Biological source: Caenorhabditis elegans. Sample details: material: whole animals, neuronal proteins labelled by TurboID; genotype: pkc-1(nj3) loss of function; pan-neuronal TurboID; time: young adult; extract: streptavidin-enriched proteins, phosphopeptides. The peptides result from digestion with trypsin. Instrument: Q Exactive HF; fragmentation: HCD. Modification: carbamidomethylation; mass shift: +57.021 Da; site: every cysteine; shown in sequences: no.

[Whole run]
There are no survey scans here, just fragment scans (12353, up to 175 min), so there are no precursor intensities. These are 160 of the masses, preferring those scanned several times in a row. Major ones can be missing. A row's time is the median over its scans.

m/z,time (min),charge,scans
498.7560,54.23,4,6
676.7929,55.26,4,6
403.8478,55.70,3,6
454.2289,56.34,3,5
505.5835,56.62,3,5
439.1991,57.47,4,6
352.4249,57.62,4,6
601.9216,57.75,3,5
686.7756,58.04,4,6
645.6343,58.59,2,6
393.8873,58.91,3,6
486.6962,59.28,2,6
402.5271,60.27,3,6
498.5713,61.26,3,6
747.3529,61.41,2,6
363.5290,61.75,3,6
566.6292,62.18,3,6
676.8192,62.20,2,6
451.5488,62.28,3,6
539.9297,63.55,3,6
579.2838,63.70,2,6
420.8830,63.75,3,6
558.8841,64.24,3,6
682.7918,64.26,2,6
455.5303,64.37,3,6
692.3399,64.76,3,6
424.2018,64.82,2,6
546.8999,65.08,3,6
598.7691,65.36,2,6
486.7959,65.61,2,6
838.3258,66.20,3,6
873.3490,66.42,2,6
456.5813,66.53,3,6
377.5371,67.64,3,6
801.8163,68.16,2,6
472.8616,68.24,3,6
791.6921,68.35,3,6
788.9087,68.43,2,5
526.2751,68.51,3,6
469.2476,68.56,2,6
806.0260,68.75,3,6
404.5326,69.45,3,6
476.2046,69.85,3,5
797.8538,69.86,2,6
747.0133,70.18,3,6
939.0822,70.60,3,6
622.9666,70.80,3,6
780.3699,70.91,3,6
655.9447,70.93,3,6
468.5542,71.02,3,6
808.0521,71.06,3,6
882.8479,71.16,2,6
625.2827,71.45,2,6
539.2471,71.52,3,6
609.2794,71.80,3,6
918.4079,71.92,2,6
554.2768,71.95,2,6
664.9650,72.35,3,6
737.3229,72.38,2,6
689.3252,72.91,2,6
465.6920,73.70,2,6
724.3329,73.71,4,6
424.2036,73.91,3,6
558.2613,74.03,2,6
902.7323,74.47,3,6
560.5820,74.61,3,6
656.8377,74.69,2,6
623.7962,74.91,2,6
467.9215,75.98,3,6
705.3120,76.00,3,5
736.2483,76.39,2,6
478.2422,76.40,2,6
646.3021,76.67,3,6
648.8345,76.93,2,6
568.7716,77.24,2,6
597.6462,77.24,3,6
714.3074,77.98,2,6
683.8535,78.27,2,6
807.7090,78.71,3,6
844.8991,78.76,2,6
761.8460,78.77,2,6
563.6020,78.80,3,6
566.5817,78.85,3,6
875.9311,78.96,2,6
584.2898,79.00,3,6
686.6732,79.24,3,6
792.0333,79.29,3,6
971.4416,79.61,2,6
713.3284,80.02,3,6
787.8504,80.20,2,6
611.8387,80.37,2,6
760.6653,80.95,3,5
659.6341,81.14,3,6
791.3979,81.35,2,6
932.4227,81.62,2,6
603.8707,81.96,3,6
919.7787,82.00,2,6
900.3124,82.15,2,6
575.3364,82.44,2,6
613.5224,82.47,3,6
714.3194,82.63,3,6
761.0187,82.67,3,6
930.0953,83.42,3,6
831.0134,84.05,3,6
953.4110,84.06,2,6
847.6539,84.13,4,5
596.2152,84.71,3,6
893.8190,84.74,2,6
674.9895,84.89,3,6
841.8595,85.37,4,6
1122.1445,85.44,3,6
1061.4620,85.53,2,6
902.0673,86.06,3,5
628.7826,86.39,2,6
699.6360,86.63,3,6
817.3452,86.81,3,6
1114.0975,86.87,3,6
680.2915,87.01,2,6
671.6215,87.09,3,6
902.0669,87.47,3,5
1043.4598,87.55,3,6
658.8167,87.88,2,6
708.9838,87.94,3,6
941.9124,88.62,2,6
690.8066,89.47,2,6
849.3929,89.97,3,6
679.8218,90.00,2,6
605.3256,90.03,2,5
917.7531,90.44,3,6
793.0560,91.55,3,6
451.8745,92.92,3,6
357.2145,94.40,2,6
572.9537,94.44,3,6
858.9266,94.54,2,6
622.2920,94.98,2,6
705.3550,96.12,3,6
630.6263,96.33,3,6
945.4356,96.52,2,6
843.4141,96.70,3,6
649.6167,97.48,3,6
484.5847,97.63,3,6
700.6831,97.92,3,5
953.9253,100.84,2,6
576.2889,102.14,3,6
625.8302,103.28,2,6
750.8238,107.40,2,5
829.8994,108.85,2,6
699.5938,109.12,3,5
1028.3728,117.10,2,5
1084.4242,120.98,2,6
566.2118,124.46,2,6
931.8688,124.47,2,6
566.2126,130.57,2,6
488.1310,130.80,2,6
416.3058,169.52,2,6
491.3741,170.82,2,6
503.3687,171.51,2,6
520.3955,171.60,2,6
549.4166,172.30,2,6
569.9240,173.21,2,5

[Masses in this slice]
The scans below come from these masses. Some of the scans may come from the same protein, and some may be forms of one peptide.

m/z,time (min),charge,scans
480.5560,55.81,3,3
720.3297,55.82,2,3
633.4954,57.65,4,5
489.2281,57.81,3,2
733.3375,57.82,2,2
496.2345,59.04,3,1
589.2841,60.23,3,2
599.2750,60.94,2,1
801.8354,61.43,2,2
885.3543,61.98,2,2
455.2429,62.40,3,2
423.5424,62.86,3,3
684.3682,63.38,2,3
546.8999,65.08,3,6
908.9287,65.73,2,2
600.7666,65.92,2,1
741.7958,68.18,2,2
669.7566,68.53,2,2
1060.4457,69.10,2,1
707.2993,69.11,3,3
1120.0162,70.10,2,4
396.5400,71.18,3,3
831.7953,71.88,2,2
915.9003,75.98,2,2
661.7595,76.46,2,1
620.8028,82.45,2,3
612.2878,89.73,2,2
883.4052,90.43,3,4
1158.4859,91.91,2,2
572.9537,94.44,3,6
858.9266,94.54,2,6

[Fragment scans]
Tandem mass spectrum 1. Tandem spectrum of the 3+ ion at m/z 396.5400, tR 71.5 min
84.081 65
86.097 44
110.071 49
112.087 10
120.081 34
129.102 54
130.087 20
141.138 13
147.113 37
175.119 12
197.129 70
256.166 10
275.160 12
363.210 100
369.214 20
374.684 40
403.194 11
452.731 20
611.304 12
Peak identities: nothing assigned
Top candidate: not identified

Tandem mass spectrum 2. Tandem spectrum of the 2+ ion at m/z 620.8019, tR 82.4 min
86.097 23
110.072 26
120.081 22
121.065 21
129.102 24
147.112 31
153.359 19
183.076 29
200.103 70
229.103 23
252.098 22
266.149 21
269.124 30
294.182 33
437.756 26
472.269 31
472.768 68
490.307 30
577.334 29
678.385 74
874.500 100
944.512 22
Peak identities:
Imm-F	120.081
y1-H2O	129.102
y1	147.112
b2-NH3	183.076
b2	200.103
b3-H3PO4	269.124
y2	294.182
y8²⁺	437.756
y9-H3PO4²⁺	472.269
y4	490.307
y5	577.334
y6	678.385
y8	874.500
Top candidate: AQS(+79.97)PVTSPVFK
Match confidence: 0.99
Source protein: Intermediate filament protein ifc-2 (ifc-2, A0A5E4LYE2)

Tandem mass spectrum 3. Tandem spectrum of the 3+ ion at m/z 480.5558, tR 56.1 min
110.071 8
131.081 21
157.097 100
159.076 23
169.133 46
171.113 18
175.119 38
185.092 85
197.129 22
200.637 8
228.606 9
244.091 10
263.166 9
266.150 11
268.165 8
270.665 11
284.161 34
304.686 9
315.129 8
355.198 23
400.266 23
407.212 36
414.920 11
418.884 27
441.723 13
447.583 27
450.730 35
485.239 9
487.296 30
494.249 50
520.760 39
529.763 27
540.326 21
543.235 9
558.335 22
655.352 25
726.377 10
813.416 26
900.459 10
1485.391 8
Peak identities:
internal AS-CO	131.081
a2	157.097
internal AS	159.076
internal PV-CO	169.133
internal VA	171.113
y1	175.119
b2	185.092
internal PV	197.129
y3²⁺	200.637
b3-H2O	266.150
internal PVA	268.165
y5-H3PO4²⁺	270.665
b3	284.161
b4	355.198
y3	400.266
y8-H3PO4²⁺	407.212
y9-H3PO4²⁺	450.730
y10-H3PO4²⁺	494.249
y11-H3PO4²⁺	529.763
y5-H3PO4	540.326
y10²⁺	543.235
y6-H3PO4	655.352
y8-H3PO4	813.416
y9-H3PO4	900.459
Top candidate: SPVASSSADAS(+79.97)PKR
Match confidence: 0.85
Lower-ranked matches: SPVASSS(+79.97)ADASPKR 0.10
Localization is not certain.
Source protein: HMG (hmg-11, G5EEL9)

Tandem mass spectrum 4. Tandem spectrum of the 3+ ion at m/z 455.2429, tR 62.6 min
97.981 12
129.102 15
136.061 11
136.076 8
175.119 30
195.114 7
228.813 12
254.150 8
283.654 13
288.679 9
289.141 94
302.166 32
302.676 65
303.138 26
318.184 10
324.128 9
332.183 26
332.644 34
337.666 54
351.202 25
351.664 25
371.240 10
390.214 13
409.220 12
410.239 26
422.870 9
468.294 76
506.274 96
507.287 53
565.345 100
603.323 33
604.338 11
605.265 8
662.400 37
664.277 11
Peak identities:
y1	175.119
internal PP	195.114
b5-H3PO4²⁺	254.150
b6-H3PO4²⁺	302.676
b5²⁺	303.138
b7-H3PO4²⁺	351.202
b6²⁺	351.664
y3	371.240
b4-H3PO4	410.239
y4	468.294
b5-H3PO4	507.287
y5	565.345
b5	605.265
y6	662.400
Top candidate: TKT(+79.97)PPPPPPPVR
Match confidence: 0.60
Lower-ranked matches: T(+79.97)KTPPPPPPPVR 0.40
Localization is not certain.
Source protein: Isoform b of Protein pat-12 (pat-12, Q95QA6-2)

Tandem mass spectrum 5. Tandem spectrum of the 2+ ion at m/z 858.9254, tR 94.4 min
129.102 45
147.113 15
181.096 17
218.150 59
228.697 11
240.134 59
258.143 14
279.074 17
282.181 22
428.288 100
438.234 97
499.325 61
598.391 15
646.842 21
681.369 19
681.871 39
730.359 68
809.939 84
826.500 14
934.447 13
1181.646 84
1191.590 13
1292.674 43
Peak identities:
y1-H2O	129.102
y1	147.113
y2	218.150
b2-H2O	240.134
b2	258.143
internal PT(+79.97)	279.074
internal APL	282.181
y4	428.288
b4-H3PO4	438.234
y5	499.325
y6	598.391
y13-H3PO4²⁺	681.369
y13²⁺	730.359
precursor-H3PO4²⁺	809.939
y8	826.500
y11	1181.646
b11-H3PO4	1191.590
Top candidate: KEPT(+79.97)PEEDLVAPLAK
Match confidence: 0.99
Source protein: Tr-type G domain-containing protein (erfa-3, O45622)

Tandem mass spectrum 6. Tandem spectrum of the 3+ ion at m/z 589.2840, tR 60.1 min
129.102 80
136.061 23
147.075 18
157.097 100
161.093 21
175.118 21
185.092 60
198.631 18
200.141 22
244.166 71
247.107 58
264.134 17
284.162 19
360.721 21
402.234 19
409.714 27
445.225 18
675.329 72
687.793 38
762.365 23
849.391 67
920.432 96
Peak identities:
y1-H2O	129.102
a2	157.097
b2	185.092
internal AK	200.141
y2	244.166
b3	284.162
y4	402.234
y7	675.329
y8	762.365
y9	849.391
y10	920.432
Top candidate: SPVAKS(+79.97)PVASSSADASPK
Match confidence: 0.90
Source protein: HMG (hmg-11, G5EEL9)

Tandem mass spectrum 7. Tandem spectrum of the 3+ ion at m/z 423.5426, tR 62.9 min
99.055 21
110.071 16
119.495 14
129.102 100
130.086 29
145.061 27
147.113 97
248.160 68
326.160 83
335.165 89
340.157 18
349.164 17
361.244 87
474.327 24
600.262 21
Peak identities:
y1-H2O	129.102
y1-NH3	130.086
b2	145.061
y1	147.113
y2	248.160
b7-H3PO4²⁺	349.164
y3	361.244
y4	474.327
b6-H3PO4	600.262
Top candidate: GSKEES(+79.97)PILTK
Match confidence: 0.90
Lower-ranked matches: GS(+79.97)KEESPILTK 0.05
Localization is not certain.
Source protein: CUB domain-containing protein (CELE_T28D6.5, I2HAF0)

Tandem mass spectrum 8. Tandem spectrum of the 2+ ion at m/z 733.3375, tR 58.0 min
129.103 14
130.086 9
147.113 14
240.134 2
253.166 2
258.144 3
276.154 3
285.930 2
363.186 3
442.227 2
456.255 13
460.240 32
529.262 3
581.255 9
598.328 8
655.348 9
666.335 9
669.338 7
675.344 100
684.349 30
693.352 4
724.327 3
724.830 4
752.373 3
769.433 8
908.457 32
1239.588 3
Peak identities:
y1-H2O	129.103
y1-NH3	130.086
y1	147.113
b2-NH3	253.166
y2-H2O	258.144
y2	276.154
y3	363.186
y4-H2O	442.227
b4	456.255
y4	460.240
y5-H3PO4	529.262
b6	598.328
b7	655.348
precursor-H3PO4²⁺	684.349
precursor-H2O²⁺	724.327
precursor-NH3²⁺	724.830
b10-H3PO4	908.457
Top candidate: IRADAAGPSS(+79.97)PSEK
Match confidence: 0.95
Lower-ranked matches: IRADAAGPS(+79.97)SPSEK 0.05
Localization is not certain.
Source protein: Uncharacterized protein C06E1.9 (C06E1.9, P34304)

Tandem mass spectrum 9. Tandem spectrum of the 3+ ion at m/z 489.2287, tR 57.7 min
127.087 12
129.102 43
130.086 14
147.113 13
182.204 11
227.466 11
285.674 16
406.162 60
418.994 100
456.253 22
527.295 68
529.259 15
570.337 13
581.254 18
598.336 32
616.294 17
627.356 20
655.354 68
The same neutral mass as scan 8, in a different charge state and at about the same time. Shared peaks include that scan's b4, b6, b7 and y1.
Peak identities:
b2-NH3²⁺	127.087
y1-H2O	129.102
y1-NH3	130.086
y1	147.113
y7²⁺	406.162
b4	456.253
b5	527.295
y5-H3PO4	529.259
a6	570.337
b6	598.336
y6-H3PO4	616.294
a7	627.356
b7	655.354
Top candidate: IRADAAGPSS(+79.97)PSEK
Match confidence: 0.80
Lower-ranked matches: IRADAAGPSSPS(+79.97)EK 0.15; IRADAAGPS(+79.97)SPSEK 0.05
Localization is not certain.
Source protein: Uncharacterized protein C06E1.9 (C06E1.9, P34304)

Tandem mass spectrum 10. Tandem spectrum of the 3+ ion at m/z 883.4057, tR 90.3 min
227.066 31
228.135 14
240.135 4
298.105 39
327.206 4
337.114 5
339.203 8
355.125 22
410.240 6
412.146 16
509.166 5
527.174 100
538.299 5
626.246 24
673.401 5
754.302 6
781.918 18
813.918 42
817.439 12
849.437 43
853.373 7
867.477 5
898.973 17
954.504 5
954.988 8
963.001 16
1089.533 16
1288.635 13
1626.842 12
Peak identities:
b2-H3PO4	227.066
internal VQ	228.135
internal APA	240.135
b3-H3PO4	298.105
internal VQV	327.206
internal VAPA	339.203
b4-H3PO4	355.125
internal PAAVA	410.240
b5-H3PO4	412.146
b6-H3PO4	527.174
internal PAAVAQ	538.299
b7-H3PO4	626.246
y6	673.401
b8-H3PO4	754.302
y16-CH4SO²⁺	781.918
y16²⁺	813.918
y17-CH4SO²⁺	817.439
y17²⁺	849.437
b9-H3PO4	853.373
y18²⁺	898.973
y19²⁺	963.001
y10	1089.533
y12	1288.635
y16	1626.842
Top candidate: (+42.01)-S(+79.97)DAGGDVQVAPAAVAQGPM(+15.99)DKEGALR
Match confidence: 0.90
Source protein: Small ribosomal subunit protein eS12 (rps-12, P49196)

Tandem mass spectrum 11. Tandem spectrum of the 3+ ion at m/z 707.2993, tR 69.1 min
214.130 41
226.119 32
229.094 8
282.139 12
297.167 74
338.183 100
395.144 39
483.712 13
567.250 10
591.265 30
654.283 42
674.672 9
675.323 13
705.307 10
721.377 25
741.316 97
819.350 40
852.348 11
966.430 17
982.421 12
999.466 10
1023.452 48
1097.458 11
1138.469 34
Peak identities:
b2	214.130
internal PQ	226.119
internal NN	229.094
b3-H3PO4	297.167
y2	338.183
b3	395.144
y8²⁺	483.712
y4	567.250
b5	591.265
y5	654.283
b6	705.307
b7-H3PO4	721.377
y6	741.316
b7	819.350
y7-NH3	852.348
y8	966.430
b8	982.421
b9-H3PO4	999.466
y9	1023.452
y10	1138.469
Top candidate: RGT(+79.97)PVNNYDGPQSSNDYR
Match confidence: 0.99
Source protein: SET domain-containing protein (B0001.8, K8ESC8)

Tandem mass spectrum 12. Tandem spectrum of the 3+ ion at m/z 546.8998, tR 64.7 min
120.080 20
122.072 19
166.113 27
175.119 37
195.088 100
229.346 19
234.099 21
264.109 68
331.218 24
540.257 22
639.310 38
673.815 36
Peak identities:
y2²⁺	166.113
y1	175.119
b2	195.088
b3-H3PO4	264.109
y2	331.218
y9²⁺	540.257
y11²⁺	639.310
y12-H3PO4²⁺	673.815
Top candidate: GHS(+79.97)PTPGQYMGDRR
Match confidence: 0.90
Source protein: RRM domain-containing protein (rsp-8, Q9XTZ2)

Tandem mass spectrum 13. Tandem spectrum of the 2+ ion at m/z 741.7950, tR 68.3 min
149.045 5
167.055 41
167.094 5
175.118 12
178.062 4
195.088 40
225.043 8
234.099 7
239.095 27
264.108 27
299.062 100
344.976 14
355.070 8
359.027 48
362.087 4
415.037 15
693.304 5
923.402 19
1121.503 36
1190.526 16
Peak identities:
a2	167.094
y1	175.118
b2	195.088
b3-H3PO4	264.108
b3	362.087
y8	923.402
y10	1121.503
y11-H3PO4	1190.526
Top candidate: GHS(+79.97)PTPGQYMGDR
Match confidence: 0.90
Source protein: RRM domain-containing protein (rsp-8, Q9XTZ2)

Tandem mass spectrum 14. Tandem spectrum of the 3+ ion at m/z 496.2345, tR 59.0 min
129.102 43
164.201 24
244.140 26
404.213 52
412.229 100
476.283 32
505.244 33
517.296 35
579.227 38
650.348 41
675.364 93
Peak identities:
y1-H2O	129.102
b2	244.140
y4	404.213
b4-H3PO4	412.229
y5	517.296
b5-H2O	579.227
y7	675.364
Top candidate: RSS(+79.97)VSSQGTIGAEK
Match confidence: 0.70
Lower-ranked matches: RS(+79.97)SVSSQGTIGAEK 0.10
Localization is not certain.
Source protein: Protein transport protein sec16 (sec-16a.2, H2KZQ8)

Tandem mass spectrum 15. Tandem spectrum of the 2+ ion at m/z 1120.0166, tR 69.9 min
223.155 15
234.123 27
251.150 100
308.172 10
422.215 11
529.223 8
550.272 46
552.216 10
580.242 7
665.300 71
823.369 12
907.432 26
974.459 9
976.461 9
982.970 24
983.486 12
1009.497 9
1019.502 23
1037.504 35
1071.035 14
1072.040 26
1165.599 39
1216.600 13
Peak identities: nothing assigned
Top candidate: no peptide assigned

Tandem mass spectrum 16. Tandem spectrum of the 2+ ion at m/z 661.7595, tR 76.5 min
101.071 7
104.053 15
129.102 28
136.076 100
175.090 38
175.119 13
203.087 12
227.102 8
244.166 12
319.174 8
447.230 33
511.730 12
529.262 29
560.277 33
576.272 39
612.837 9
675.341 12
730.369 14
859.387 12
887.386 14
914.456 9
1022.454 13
Peak identities:
Imm-M	104.053
Imm-Y	136.076
a2	175.090
y1	175.119
b2	203.087
y3	319.174
y5	447.230
y10-H3PO4²⁺	511.730
y6	576.272
y7	675.341
y9-H3PO4	859.387
y10-H3PO4	1022.454
Top candidate: MAYS(+79.97)DVEGASGR
Match confidence: 0.99
Source protein: Golgi-specific brefeldin A-resistance guanine nucleotide exchange factor 1 homolog (gbf-1, G5EGS5)

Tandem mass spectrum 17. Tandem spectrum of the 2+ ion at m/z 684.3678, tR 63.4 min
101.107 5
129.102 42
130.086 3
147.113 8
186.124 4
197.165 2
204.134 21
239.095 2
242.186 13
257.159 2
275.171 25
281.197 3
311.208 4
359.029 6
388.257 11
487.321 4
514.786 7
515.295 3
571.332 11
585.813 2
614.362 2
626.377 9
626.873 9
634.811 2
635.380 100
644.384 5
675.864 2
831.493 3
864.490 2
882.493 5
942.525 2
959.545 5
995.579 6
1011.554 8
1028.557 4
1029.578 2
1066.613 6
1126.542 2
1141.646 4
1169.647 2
Peak identities:
a1	101.107
y1-H2O	129.102
y1-NH3	130.086
y1	147.113
y2-H2O	186.124
y2	204.134
b2	242.186
y3-H2O	257.159
y3	275.171
b3-H3PO4	311.208
y4	388.257
y5	487.321
y10-H3PO4²⁺	514.786
y11-H3PO4²⁺	571.332
precursor-H3PO4²⁺	635.380
precursor-NH3²⁺	675.864
y8	831.493
b8-H3PO4	882.493
y9-NH3	942.525
y9	959.545
b9-H3PO4	995.579
y10-H3PO4	1028.557
b10-H3PO4	1066.613
y10	1126.542
y11-H3PO4	1141.646
Top candidate: KIS(+79.97)QSEKVIAGK
Match confidence: 0.99
Source protein: Large ribosomal subunit protein eL19 (rpl-19, O02639)

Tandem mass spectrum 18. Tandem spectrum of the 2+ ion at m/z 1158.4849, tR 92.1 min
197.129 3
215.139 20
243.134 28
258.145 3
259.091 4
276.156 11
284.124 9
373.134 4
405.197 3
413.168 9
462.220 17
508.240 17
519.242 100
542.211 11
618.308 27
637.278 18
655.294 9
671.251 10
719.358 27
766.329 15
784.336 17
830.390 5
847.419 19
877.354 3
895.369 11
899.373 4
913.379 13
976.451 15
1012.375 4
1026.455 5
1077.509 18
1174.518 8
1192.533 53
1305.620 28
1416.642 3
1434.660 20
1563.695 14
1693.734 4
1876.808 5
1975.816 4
Peak identities:
a2	215.139
b2	243.134
y2-H2O	258.145
internal EE	259.091
y2	276.156
internal GGEE	373.134
y3	405.197
y4	462.220
y5	519.242
y6	618.308
b6-H3PO4	655.294
y7	719.358
b7-H3PO4	784.336
y8-NH3	830.390
y8	847.419
b8-H3PO4	913.379
y9	976.451
b9-H3PO4	1026.455
y10	1077.509
y11-H2O	1174.518
y11	1192.533
y12	1305.620
y13-H2O	1416.642
y13	1434.660
y14	1563.695
y17-H3PO4	1876.808
Top candidate: EIVS(+79.97)DEEEIDTEQTVGGEEK
Match confidence: 0.99
Source protein: Golgi-specific brefeldin A-resistance guanine nucleotide exchange factor 1 homolog (gbf-1, G5EGS5)

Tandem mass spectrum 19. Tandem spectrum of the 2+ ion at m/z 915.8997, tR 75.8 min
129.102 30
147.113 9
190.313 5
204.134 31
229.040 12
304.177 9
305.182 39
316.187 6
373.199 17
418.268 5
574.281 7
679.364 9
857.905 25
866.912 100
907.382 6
Peak identities:
y1-H2O	129.102
y1	147.113
y2	204.134
b2	304.177
y3	305.182
b3-H3PO4	373.199
y4	418.268
y7	679.364
precursor-H3PO4²⁺	866.912
precursor-NH3²⁺	907.382
Top candidate: RFS(+79.97)SNSTYESSSLTGK
Match confidence: 0.65
Lower-ranked matches: RFSS(+79.97)NSTYESSSLTGK 0.15; RFSSNS(+79.97)TYESSSLTGK 0.10
Localization is not certain.
Source protein: Homeobox protein cut-like ceh-44 (ceh-44, Q9BL02)

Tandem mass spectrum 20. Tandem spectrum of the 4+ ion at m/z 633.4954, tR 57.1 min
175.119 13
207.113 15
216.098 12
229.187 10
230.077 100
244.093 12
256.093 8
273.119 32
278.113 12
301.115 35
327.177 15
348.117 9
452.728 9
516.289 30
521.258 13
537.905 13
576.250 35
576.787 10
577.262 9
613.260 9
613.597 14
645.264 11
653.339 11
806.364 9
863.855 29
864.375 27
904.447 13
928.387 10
Peak identities:
y1	175.119
internal NE-CO	216.098
b3	230.077
internal NE	244.093
a4	273.119
internal YN	278.113
b4	301.115
y6²⁺	327.177
y9²⁺	452.728
y5	516.289
y10²⁺	521.258
y9	904.447
y17-H3PO4²⁺	928.387
Top candidate: GGDAYNEDS(+79.97)DEEQHGGHHGQGVR
Match confidence: 0.90
Source protein: DNaJ domain (Prokaryotic heat shock protein) (dnj-19, O16303)

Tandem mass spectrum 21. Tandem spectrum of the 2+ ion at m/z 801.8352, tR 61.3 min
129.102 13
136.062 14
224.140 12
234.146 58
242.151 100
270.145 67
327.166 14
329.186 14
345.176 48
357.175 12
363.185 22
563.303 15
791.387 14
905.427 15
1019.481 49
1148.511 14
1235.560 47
Peak identities:
y1-H2O	129.102
y2	234.146
b3-H3PO4	270.145
y3-H2O	345.176
b4-H3PO4	357.175
y3	363.185
y5	563.303
y7	791.387
y8	905.427
y9	1019.481
y10	1148.511
y11	1235.560
Top candidate: SS(+79.97)ISENNNNSIESK
Match confidence: 0.65
Lower-ranked matches: S(+79.97)SISENNNNSIESK 0.35
Localization is not certain.
Source protein: DH domain-containing protein (exc-5, X5LV34)

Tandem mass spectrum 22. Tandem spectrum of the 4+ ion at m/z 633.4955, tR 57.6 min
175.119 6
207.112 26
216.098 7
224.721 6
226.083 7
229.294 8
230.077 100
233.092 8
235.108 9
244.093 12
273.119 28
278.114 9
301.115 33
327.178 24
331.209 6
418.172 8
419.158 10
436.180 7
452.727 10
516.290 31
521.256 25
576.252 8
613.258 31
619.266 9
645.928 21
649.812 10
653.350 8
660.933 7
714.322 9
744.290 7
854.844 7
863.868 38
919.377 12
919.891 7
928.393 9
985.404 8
Same precursor as scan 20. Shared peaks include scan 20's b3, b4, y1, y5, y6²⁺, y9²⁺ and y10²⁺.
Peak identities:
y1	175.119
internal AY-CO	207.112
internal NE-CO	216.098
internal NE-H2O	226.083
b3	230.077
internal AY	235.108
internal NE	244.093
a4	273.119
internal YN	278.114
b4	301.115
y6²⁺	327.178
y3	331.209
y9²⁺	452.727
y5	516.290
y10²⁺	521.256
y12²⁺	649.812
y6	653.350
y13²⁺	714.322
y19³⁺	744.290
y16-H3PO4²⁺	863.868
y17-H3PO4²⁺	928.393
y18-H3PO4²⁺	985.404
Top candidate: GGDAYNEDS(+79.97)DEEQHGGHHGQGVR
Match confidence: 0.99
Source protein: DNaJ domain (Prokaryotic heat shock protein) (dnj-19, O16303)

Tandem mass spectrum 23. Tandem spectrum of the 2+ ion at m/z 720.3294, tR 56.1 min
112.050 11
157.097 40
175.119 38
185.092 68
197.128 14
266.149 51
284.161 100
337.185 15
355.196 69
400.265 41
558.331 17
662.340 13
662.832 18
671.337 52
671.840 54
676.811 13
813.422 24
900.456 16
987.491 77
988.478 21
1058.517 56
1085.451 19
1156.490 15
Same neutral mass as scan 3, at another charge and at about the same time. A modification may sit on another residue here, which would move the fragments between the two sites. Shared peaks include that scan's b2, b3, b4, y1 and y3.
Peak identities:
a2	157.097
y1	175.119
b2	185.092
internal PV	197.128
b3-H2O	266.149
b3	284.161
b4-H2O	337.185
b4	355.196
y3	400.265
y5	558.331
precursor-H3PO4²⁺	671.337
precursor-H3PO4²⁺ isotope	671.840
y13²⁺	676.811
y8-H3PO4	813.422
y9-H3PO4	900.456
y10-H3PO4	987.491
y11-H3PO4	1058.517
y10	1085.451
y11	1156.490
Top candidate: SPVASSS(+79.97)ADASPKR
Match confidence: 0.70
Lower-ranked matches: SPVASSSADAS(+79.97)PKR 0.20; SPVASS(+79.97)SADASPKR 0.05
Localization is not certain.
Source protein: HMG (hmg-11, G5EEL9)

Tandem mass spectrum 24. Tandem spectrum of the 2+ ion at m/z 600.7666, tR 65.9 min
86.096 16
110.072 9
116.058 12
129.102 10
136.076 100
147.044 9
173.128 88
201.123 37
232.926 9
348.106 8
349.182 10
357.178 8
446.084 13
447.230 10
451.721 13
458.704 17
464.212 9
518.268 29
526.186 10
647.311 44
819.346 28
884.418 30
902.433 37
Peak identities:
Imm-L/I	86.096
a2	173.128
b2	201.123
b4-H3PO4	357.178
y4	447.230
y9-H3PO4²⁺	451.721
y5	518.268
y6	647.311
y9-H3PO4	902.433
Top candidate: SISS(+79.97)VEAANSR
Match confidence: 0.60
Lower-ranked matches: SIS(+79.97)SVEAANSR 0.35
Localization is not certain.
Source protein: Protein arginine N-methyltransferase 5 (prmt-5, P46580)

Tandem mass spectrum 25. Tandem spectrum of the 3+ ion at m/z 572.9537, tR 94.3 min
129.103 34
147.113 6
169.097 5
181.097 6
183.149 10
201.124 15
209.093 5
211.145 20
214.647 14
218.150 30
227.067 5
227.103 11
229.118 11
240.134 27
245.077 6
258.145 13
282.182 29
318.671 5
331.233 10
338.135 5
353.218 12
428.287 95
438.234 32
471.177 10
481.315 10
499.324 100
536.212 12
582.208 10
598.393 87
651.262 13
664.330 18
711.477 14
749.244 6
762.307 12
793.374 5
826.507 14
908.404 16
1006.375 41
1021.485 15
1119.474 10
Same neutral mass as scan 5, at another charge and at about the same time. Shared peaks include scan 5's b2, y1, y2, y4, y5, y6 and y8.
Peak identities:
y1-H2O	129.103
y1	147.113
b3-H2O²⁺	169.097
internal PL-CO	183.149
y2-NH3	201.124
internal EP-H2O	209.093
internal PL	211.145
y4²⁺	214.647
y2	218.150
internal ED-H2O	227.067
internal EP	227.103
internal DL	229.118
b2-H2O	240.134
internal ED	245.077
b2	258.145
internal APL	282.182
y3	331.233
internal APLA	353.218
y4	428.287
b4-H3PO4	438.234
y5	499.324
b4	536.212
y6	598.393
b6-H3PO4	664.330
y7	711.477
internal PT(+79.97)PEED	749.244
b6	762.307
b7-H3PO4	793.374
y8	826.507
b8-H3PO4	908.404
b8	1006.375
b9-H3PO4	1021.485
Top candidate: KEPT(+79.97)PEEDLVAPLAK
Match confidence: 0.99
Source protein: Tr-type G domain-containing protein (erfa-3, O45622)

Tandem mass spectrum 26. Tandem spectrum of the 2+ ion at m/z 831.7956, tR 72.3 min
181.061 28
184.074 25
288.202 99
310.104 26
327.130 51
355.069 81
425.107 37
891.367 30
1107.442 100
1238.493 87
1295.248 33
Peak identities:
y2	288.202
b3-H3PO4	327.130
b3	425.107
y7	891.367
y9	1107.442
y10	1238.493
Top candidate: S(+79.97)QEMSEEDEDDLR
Match confidence: 0.90
Source protein: CUB domain-containing protein (CELE_T28D6.5, I2HAF0)

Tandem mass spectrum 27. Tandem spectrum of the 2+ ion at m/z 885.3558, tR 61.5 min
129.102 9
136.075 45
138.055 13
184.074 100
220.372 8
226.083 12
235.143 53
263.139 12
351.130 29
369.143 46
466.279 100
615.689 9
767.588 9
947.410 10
Peak identities:
Imm-Y	136.075
a2	235.143
b2	263.139
y4	466.279
y8	947.410
Top candidate: YVDDNESGQDT(+79.97)PPPR
Match confidence: 0.40
Lower-ranked matches: YVDDNES(+79.97)GQDTPPPR 0.20
Localization is not certain.
Source protein: IntraMembrane Protease (IMPAS) family (imp-3, A0A0K3AUD2), if the peptide is right

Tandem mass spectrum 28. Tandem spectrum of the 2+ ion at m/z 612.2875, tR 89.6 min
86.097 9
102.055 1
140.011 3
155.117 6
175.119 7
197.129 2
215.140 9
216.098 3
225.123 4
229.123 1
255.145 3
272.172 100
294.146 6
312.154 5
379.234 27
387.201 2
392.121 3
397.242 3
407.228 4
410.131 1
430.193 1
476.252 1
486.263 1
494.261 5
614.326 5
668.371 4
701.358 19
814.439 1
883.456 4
Peak identities:
Imm-L/I	86.097
a1	102.055
y1	175.119
a2	215.140
internal SQ	216.098
b2-H2O	225.123
y2-NH3	255.145
y2	272.172
b3-H3PO4	312.154
y3	387.201
b3-H2O	392.121
b3	410.131
internal SQVD	430.193
y4	486.263
y5	614.326
y6	701.358
y7	814.439
y8-H3PO4	883.456
Top candidate: ELS(+79.97)ISQVDPR
Match confidence: 0.99
Source protein: BAI1-associated protein 3 (CELE_F54G2.1, A0A4V0IJX7)

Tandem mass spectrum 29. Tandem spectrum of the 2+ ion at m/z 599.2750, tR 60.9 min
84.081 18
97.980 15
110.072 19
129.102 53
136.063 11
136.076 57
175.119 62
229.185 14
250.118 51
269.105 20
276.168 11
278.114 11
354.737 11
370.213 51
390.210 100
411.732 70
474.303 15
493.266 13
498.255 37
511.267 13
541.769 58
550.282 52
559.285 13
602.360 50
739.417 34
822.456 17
Peak identities:
Imm-H	110.072
Imm-Y	136.076
y1	175.119
a2	250.118
y2	276.168
b2	278.114
y6²⁺	370.213
y7-H3PO4²⁺	411.732
y4	474.303
y8-H3PO4²⁺	493.266
precursor-H3PO4²⁺	550.282
y5	602.360
y6	739.417
y7-H3PO4	822.456
Top candidate: NYT(+79.97)HQVVTR
Match confidence: 0.99
Source protein: Cyclin-dependent kinase 7 (cdk-7, G5EFV5)

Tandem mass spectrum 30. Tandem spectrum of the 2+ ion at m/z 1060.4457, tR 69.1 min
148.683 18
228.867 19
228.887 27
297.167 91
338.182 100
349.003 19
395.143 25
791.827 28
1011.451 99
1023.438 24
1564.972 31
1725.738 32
The same neutral mass as scan 11, in a different charge state and at about the same time. The peaks in common include that scan's b3, y2 and y9.
Peak identities:
b3-H3PO4	297.167
y2	338.182
b3	395.143
precursor-H3PO4²⁺	1011.451
y9	1023.438
y15	1725.738
Top candidate: RGT(+79.97)PVNNYDGPQSSNDYR
Match confidence: 0.60
Source protein: SET domain-containing protein (B0001.8, K8ESC8), if the peptide is right

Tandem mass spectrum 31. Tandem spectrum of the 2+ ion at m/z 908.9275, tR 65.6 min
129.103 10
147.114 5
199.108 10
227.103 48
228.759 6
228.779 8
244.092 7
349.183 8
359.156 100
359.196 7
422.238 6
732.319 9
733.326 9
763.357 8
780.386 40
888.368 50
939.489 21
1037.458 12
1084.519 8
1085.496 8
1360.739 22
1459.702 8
Peak identities:
internal EP-CO	199.108
internal EP	227.103
y2-H2O	244.092
y3	359.156
internal PPVQ	422.238
y7-NH3	763.357
y7	780.386
b8-H3PO4	939.489
b8	1037.458
b12-H3PO4	1360.739
Top candidate: KNS(+79.97)IKEQEPPVQPEN
Match confidence: 0.60
Source protein: SNAPIN protein homolog (snpn-1, O44445), if the peptide is right

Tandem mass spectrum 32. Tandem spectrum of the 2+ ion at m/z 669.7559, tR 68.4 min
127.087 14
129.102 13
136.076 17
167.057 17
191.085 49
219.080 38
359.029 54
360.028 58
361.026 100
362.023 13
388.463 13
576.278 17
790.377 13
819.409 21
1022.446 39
Peak identities:
Imm-Y	136.076
a2	191.085
b2	219.080
y6	576.278
y8	790.377
y10-H3PO4	1022.446
Top candidate: M(+15.99)AYS(+79.97)DVEGASGR
Match confidence: 0.90
Source protein: Golgi-specific brefeldin A-resistance guanine nucleotide exchange factor 1 homolog (gbf-1, G5EGS5)

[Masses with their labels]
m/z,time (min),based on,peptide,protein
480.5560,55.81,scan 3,SPVASSSADAS(+79.97)PKR (site uncertain),hmg-11
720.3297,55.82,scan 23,SPVASSS(+79.97)ADASPKR (site uncertain),hmg-11
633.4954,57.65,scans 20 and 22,GGDAYNEDS(+79.97)DEEQHGGHHGQGVR,dnj-19
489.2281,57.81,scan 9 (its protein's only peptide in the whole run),IRADAAGPSS(+79.97)PSEK (site uncertain),C06E1.9 (rests on one peptide)
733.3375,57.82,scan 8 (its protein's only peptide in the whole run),IRADAAGPSS(+79.97)PSEK (site uncertain),C06E1.9 (rests on one peptide)
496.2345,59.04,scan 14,RSS(+79.97)VSSQGTIGAEK (site uncertain),sec-16a.2
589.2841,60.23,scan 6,SPVAKS(+79.97)PVASSSADASPK,hmg-11
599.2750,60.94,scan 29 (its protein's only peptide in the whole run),NYT(+79.97)HQVVTR,cdk-7 (rests on one peptide)
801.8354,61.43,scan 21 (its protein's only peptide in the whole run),SS(+79.97)ISENNNNSIESK (site uncertain),exc-5 (rests on one peptide)
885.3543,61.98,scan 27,YVDDNESGQDT(+79.97)PPPR (only a guess),"imp-3, if the peptide is right"
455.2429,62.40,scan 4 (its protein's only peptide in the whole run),TKT(+79.97)PPPPPPPVR (site uncertain),pat-12 (rests on one peptide)
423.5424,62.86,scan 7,GSKEES(+79.97)PILTK (site uncertain),CUB domain-containing protein (I2HAF0)
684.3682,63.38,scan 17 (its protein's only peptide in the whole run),KIS(+79.97)QSEKVIAGK,rpl-19 (rests on one peptide)
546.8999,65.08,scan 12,GHS(+79.97)PTPGQYMGDRR,rsp-8
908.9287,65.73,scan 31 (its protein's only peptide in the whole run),KNS(+79.97)IKEQEPPVQPEN (uncertain),"snpn-1, if the peptide is right (rests on one peptide)"
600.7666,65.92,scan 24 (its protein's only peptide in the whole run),SISS(+79.97)VEAANSR (site uncertain),prmt-5 (rests on one peptide)
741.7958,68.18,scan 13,GHS(+79.97)PTPGQYMGDR,rsp-8
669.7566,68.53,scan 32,M(+15.99)AYS(+79.97)DVEGASGR,gbf-1
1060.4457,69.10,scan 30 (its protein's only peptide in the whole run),RGT(+79.97)PVNNYDGPQSSNDYR (uncertain),"SET domain-containing protein (K8ESC8), if the peptide is right (rests on one peptide)"
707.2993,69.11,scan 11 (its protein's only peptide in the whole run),RGT(+79.97)PVNNYDGPQSSNDYR,SET domain-containing protein (K8ESC8) (rests on one peptide)
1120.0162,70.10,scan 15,unlabelled,-
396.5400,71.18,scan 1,unlabelled,-
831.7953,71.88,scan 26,S(+79.97)QEMSEEDEDDLR,CUB domain-containing protein (I2HAF0)
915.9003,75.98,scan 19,RFS(+79.97)SNSTYESSSLTGK (site uncertain),ceh-44
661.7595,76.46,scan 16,MAYS(+79.97)DVEGASGR,gbf-1
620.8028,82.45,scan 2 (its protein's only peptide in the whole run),AQS(+79.97)PVTSPVFK,ifc-2 (rests on one peptide)
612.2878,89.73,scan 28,ELS(+79.97)ISQVDPR,BAI1-associated protein 3 (A0A4V0IJX7)
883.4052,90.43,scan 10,(+42.01)-S(+79.97)DAGGDVQVAPAAVAQGPM(+15.99)DKEGALR,rps-12
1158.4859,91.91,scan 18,EIVS(+79.97)DEEEIDTEQTVGGEEK,gbf-1
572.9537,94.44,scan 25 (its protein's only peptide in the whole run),KEPT(+79.97)PEEDLVAPLAK,erfa-3 (rests on one peptide)
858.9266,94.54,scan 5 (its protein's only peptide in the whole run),KEPT(+79.97)PEEDLVAPLAK,erfa-3 (rests on one peptide)

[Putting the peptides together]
- Scans 3, 6 and 23: 2 peptides of HMG (hmg-11, G5EEL9). These scans cover residues 76-94 of its 137 residues.
- Scans 7 and 26: 2 peptides of CUB domain-containing protein (CELE_T28D6.5, I2HAF0). These scans cover residues 457-467 and 812-824 of its 824 residues.
- Scans 12 and 13: 2 peptides of RRM domain-containing protein (rsp-8, Q9XTZ2). These scans cover residues 157-170 of its 309 residues.
- Scans 16, 18 and 32: 2 peptides of Golgi-specific brefeldin A-resistance guanine nucleotide exchange factor 1 homolog (gbf-1, G5EGS5). These scans cover residues 332-351 and 1277-1288 of its 1975 residues.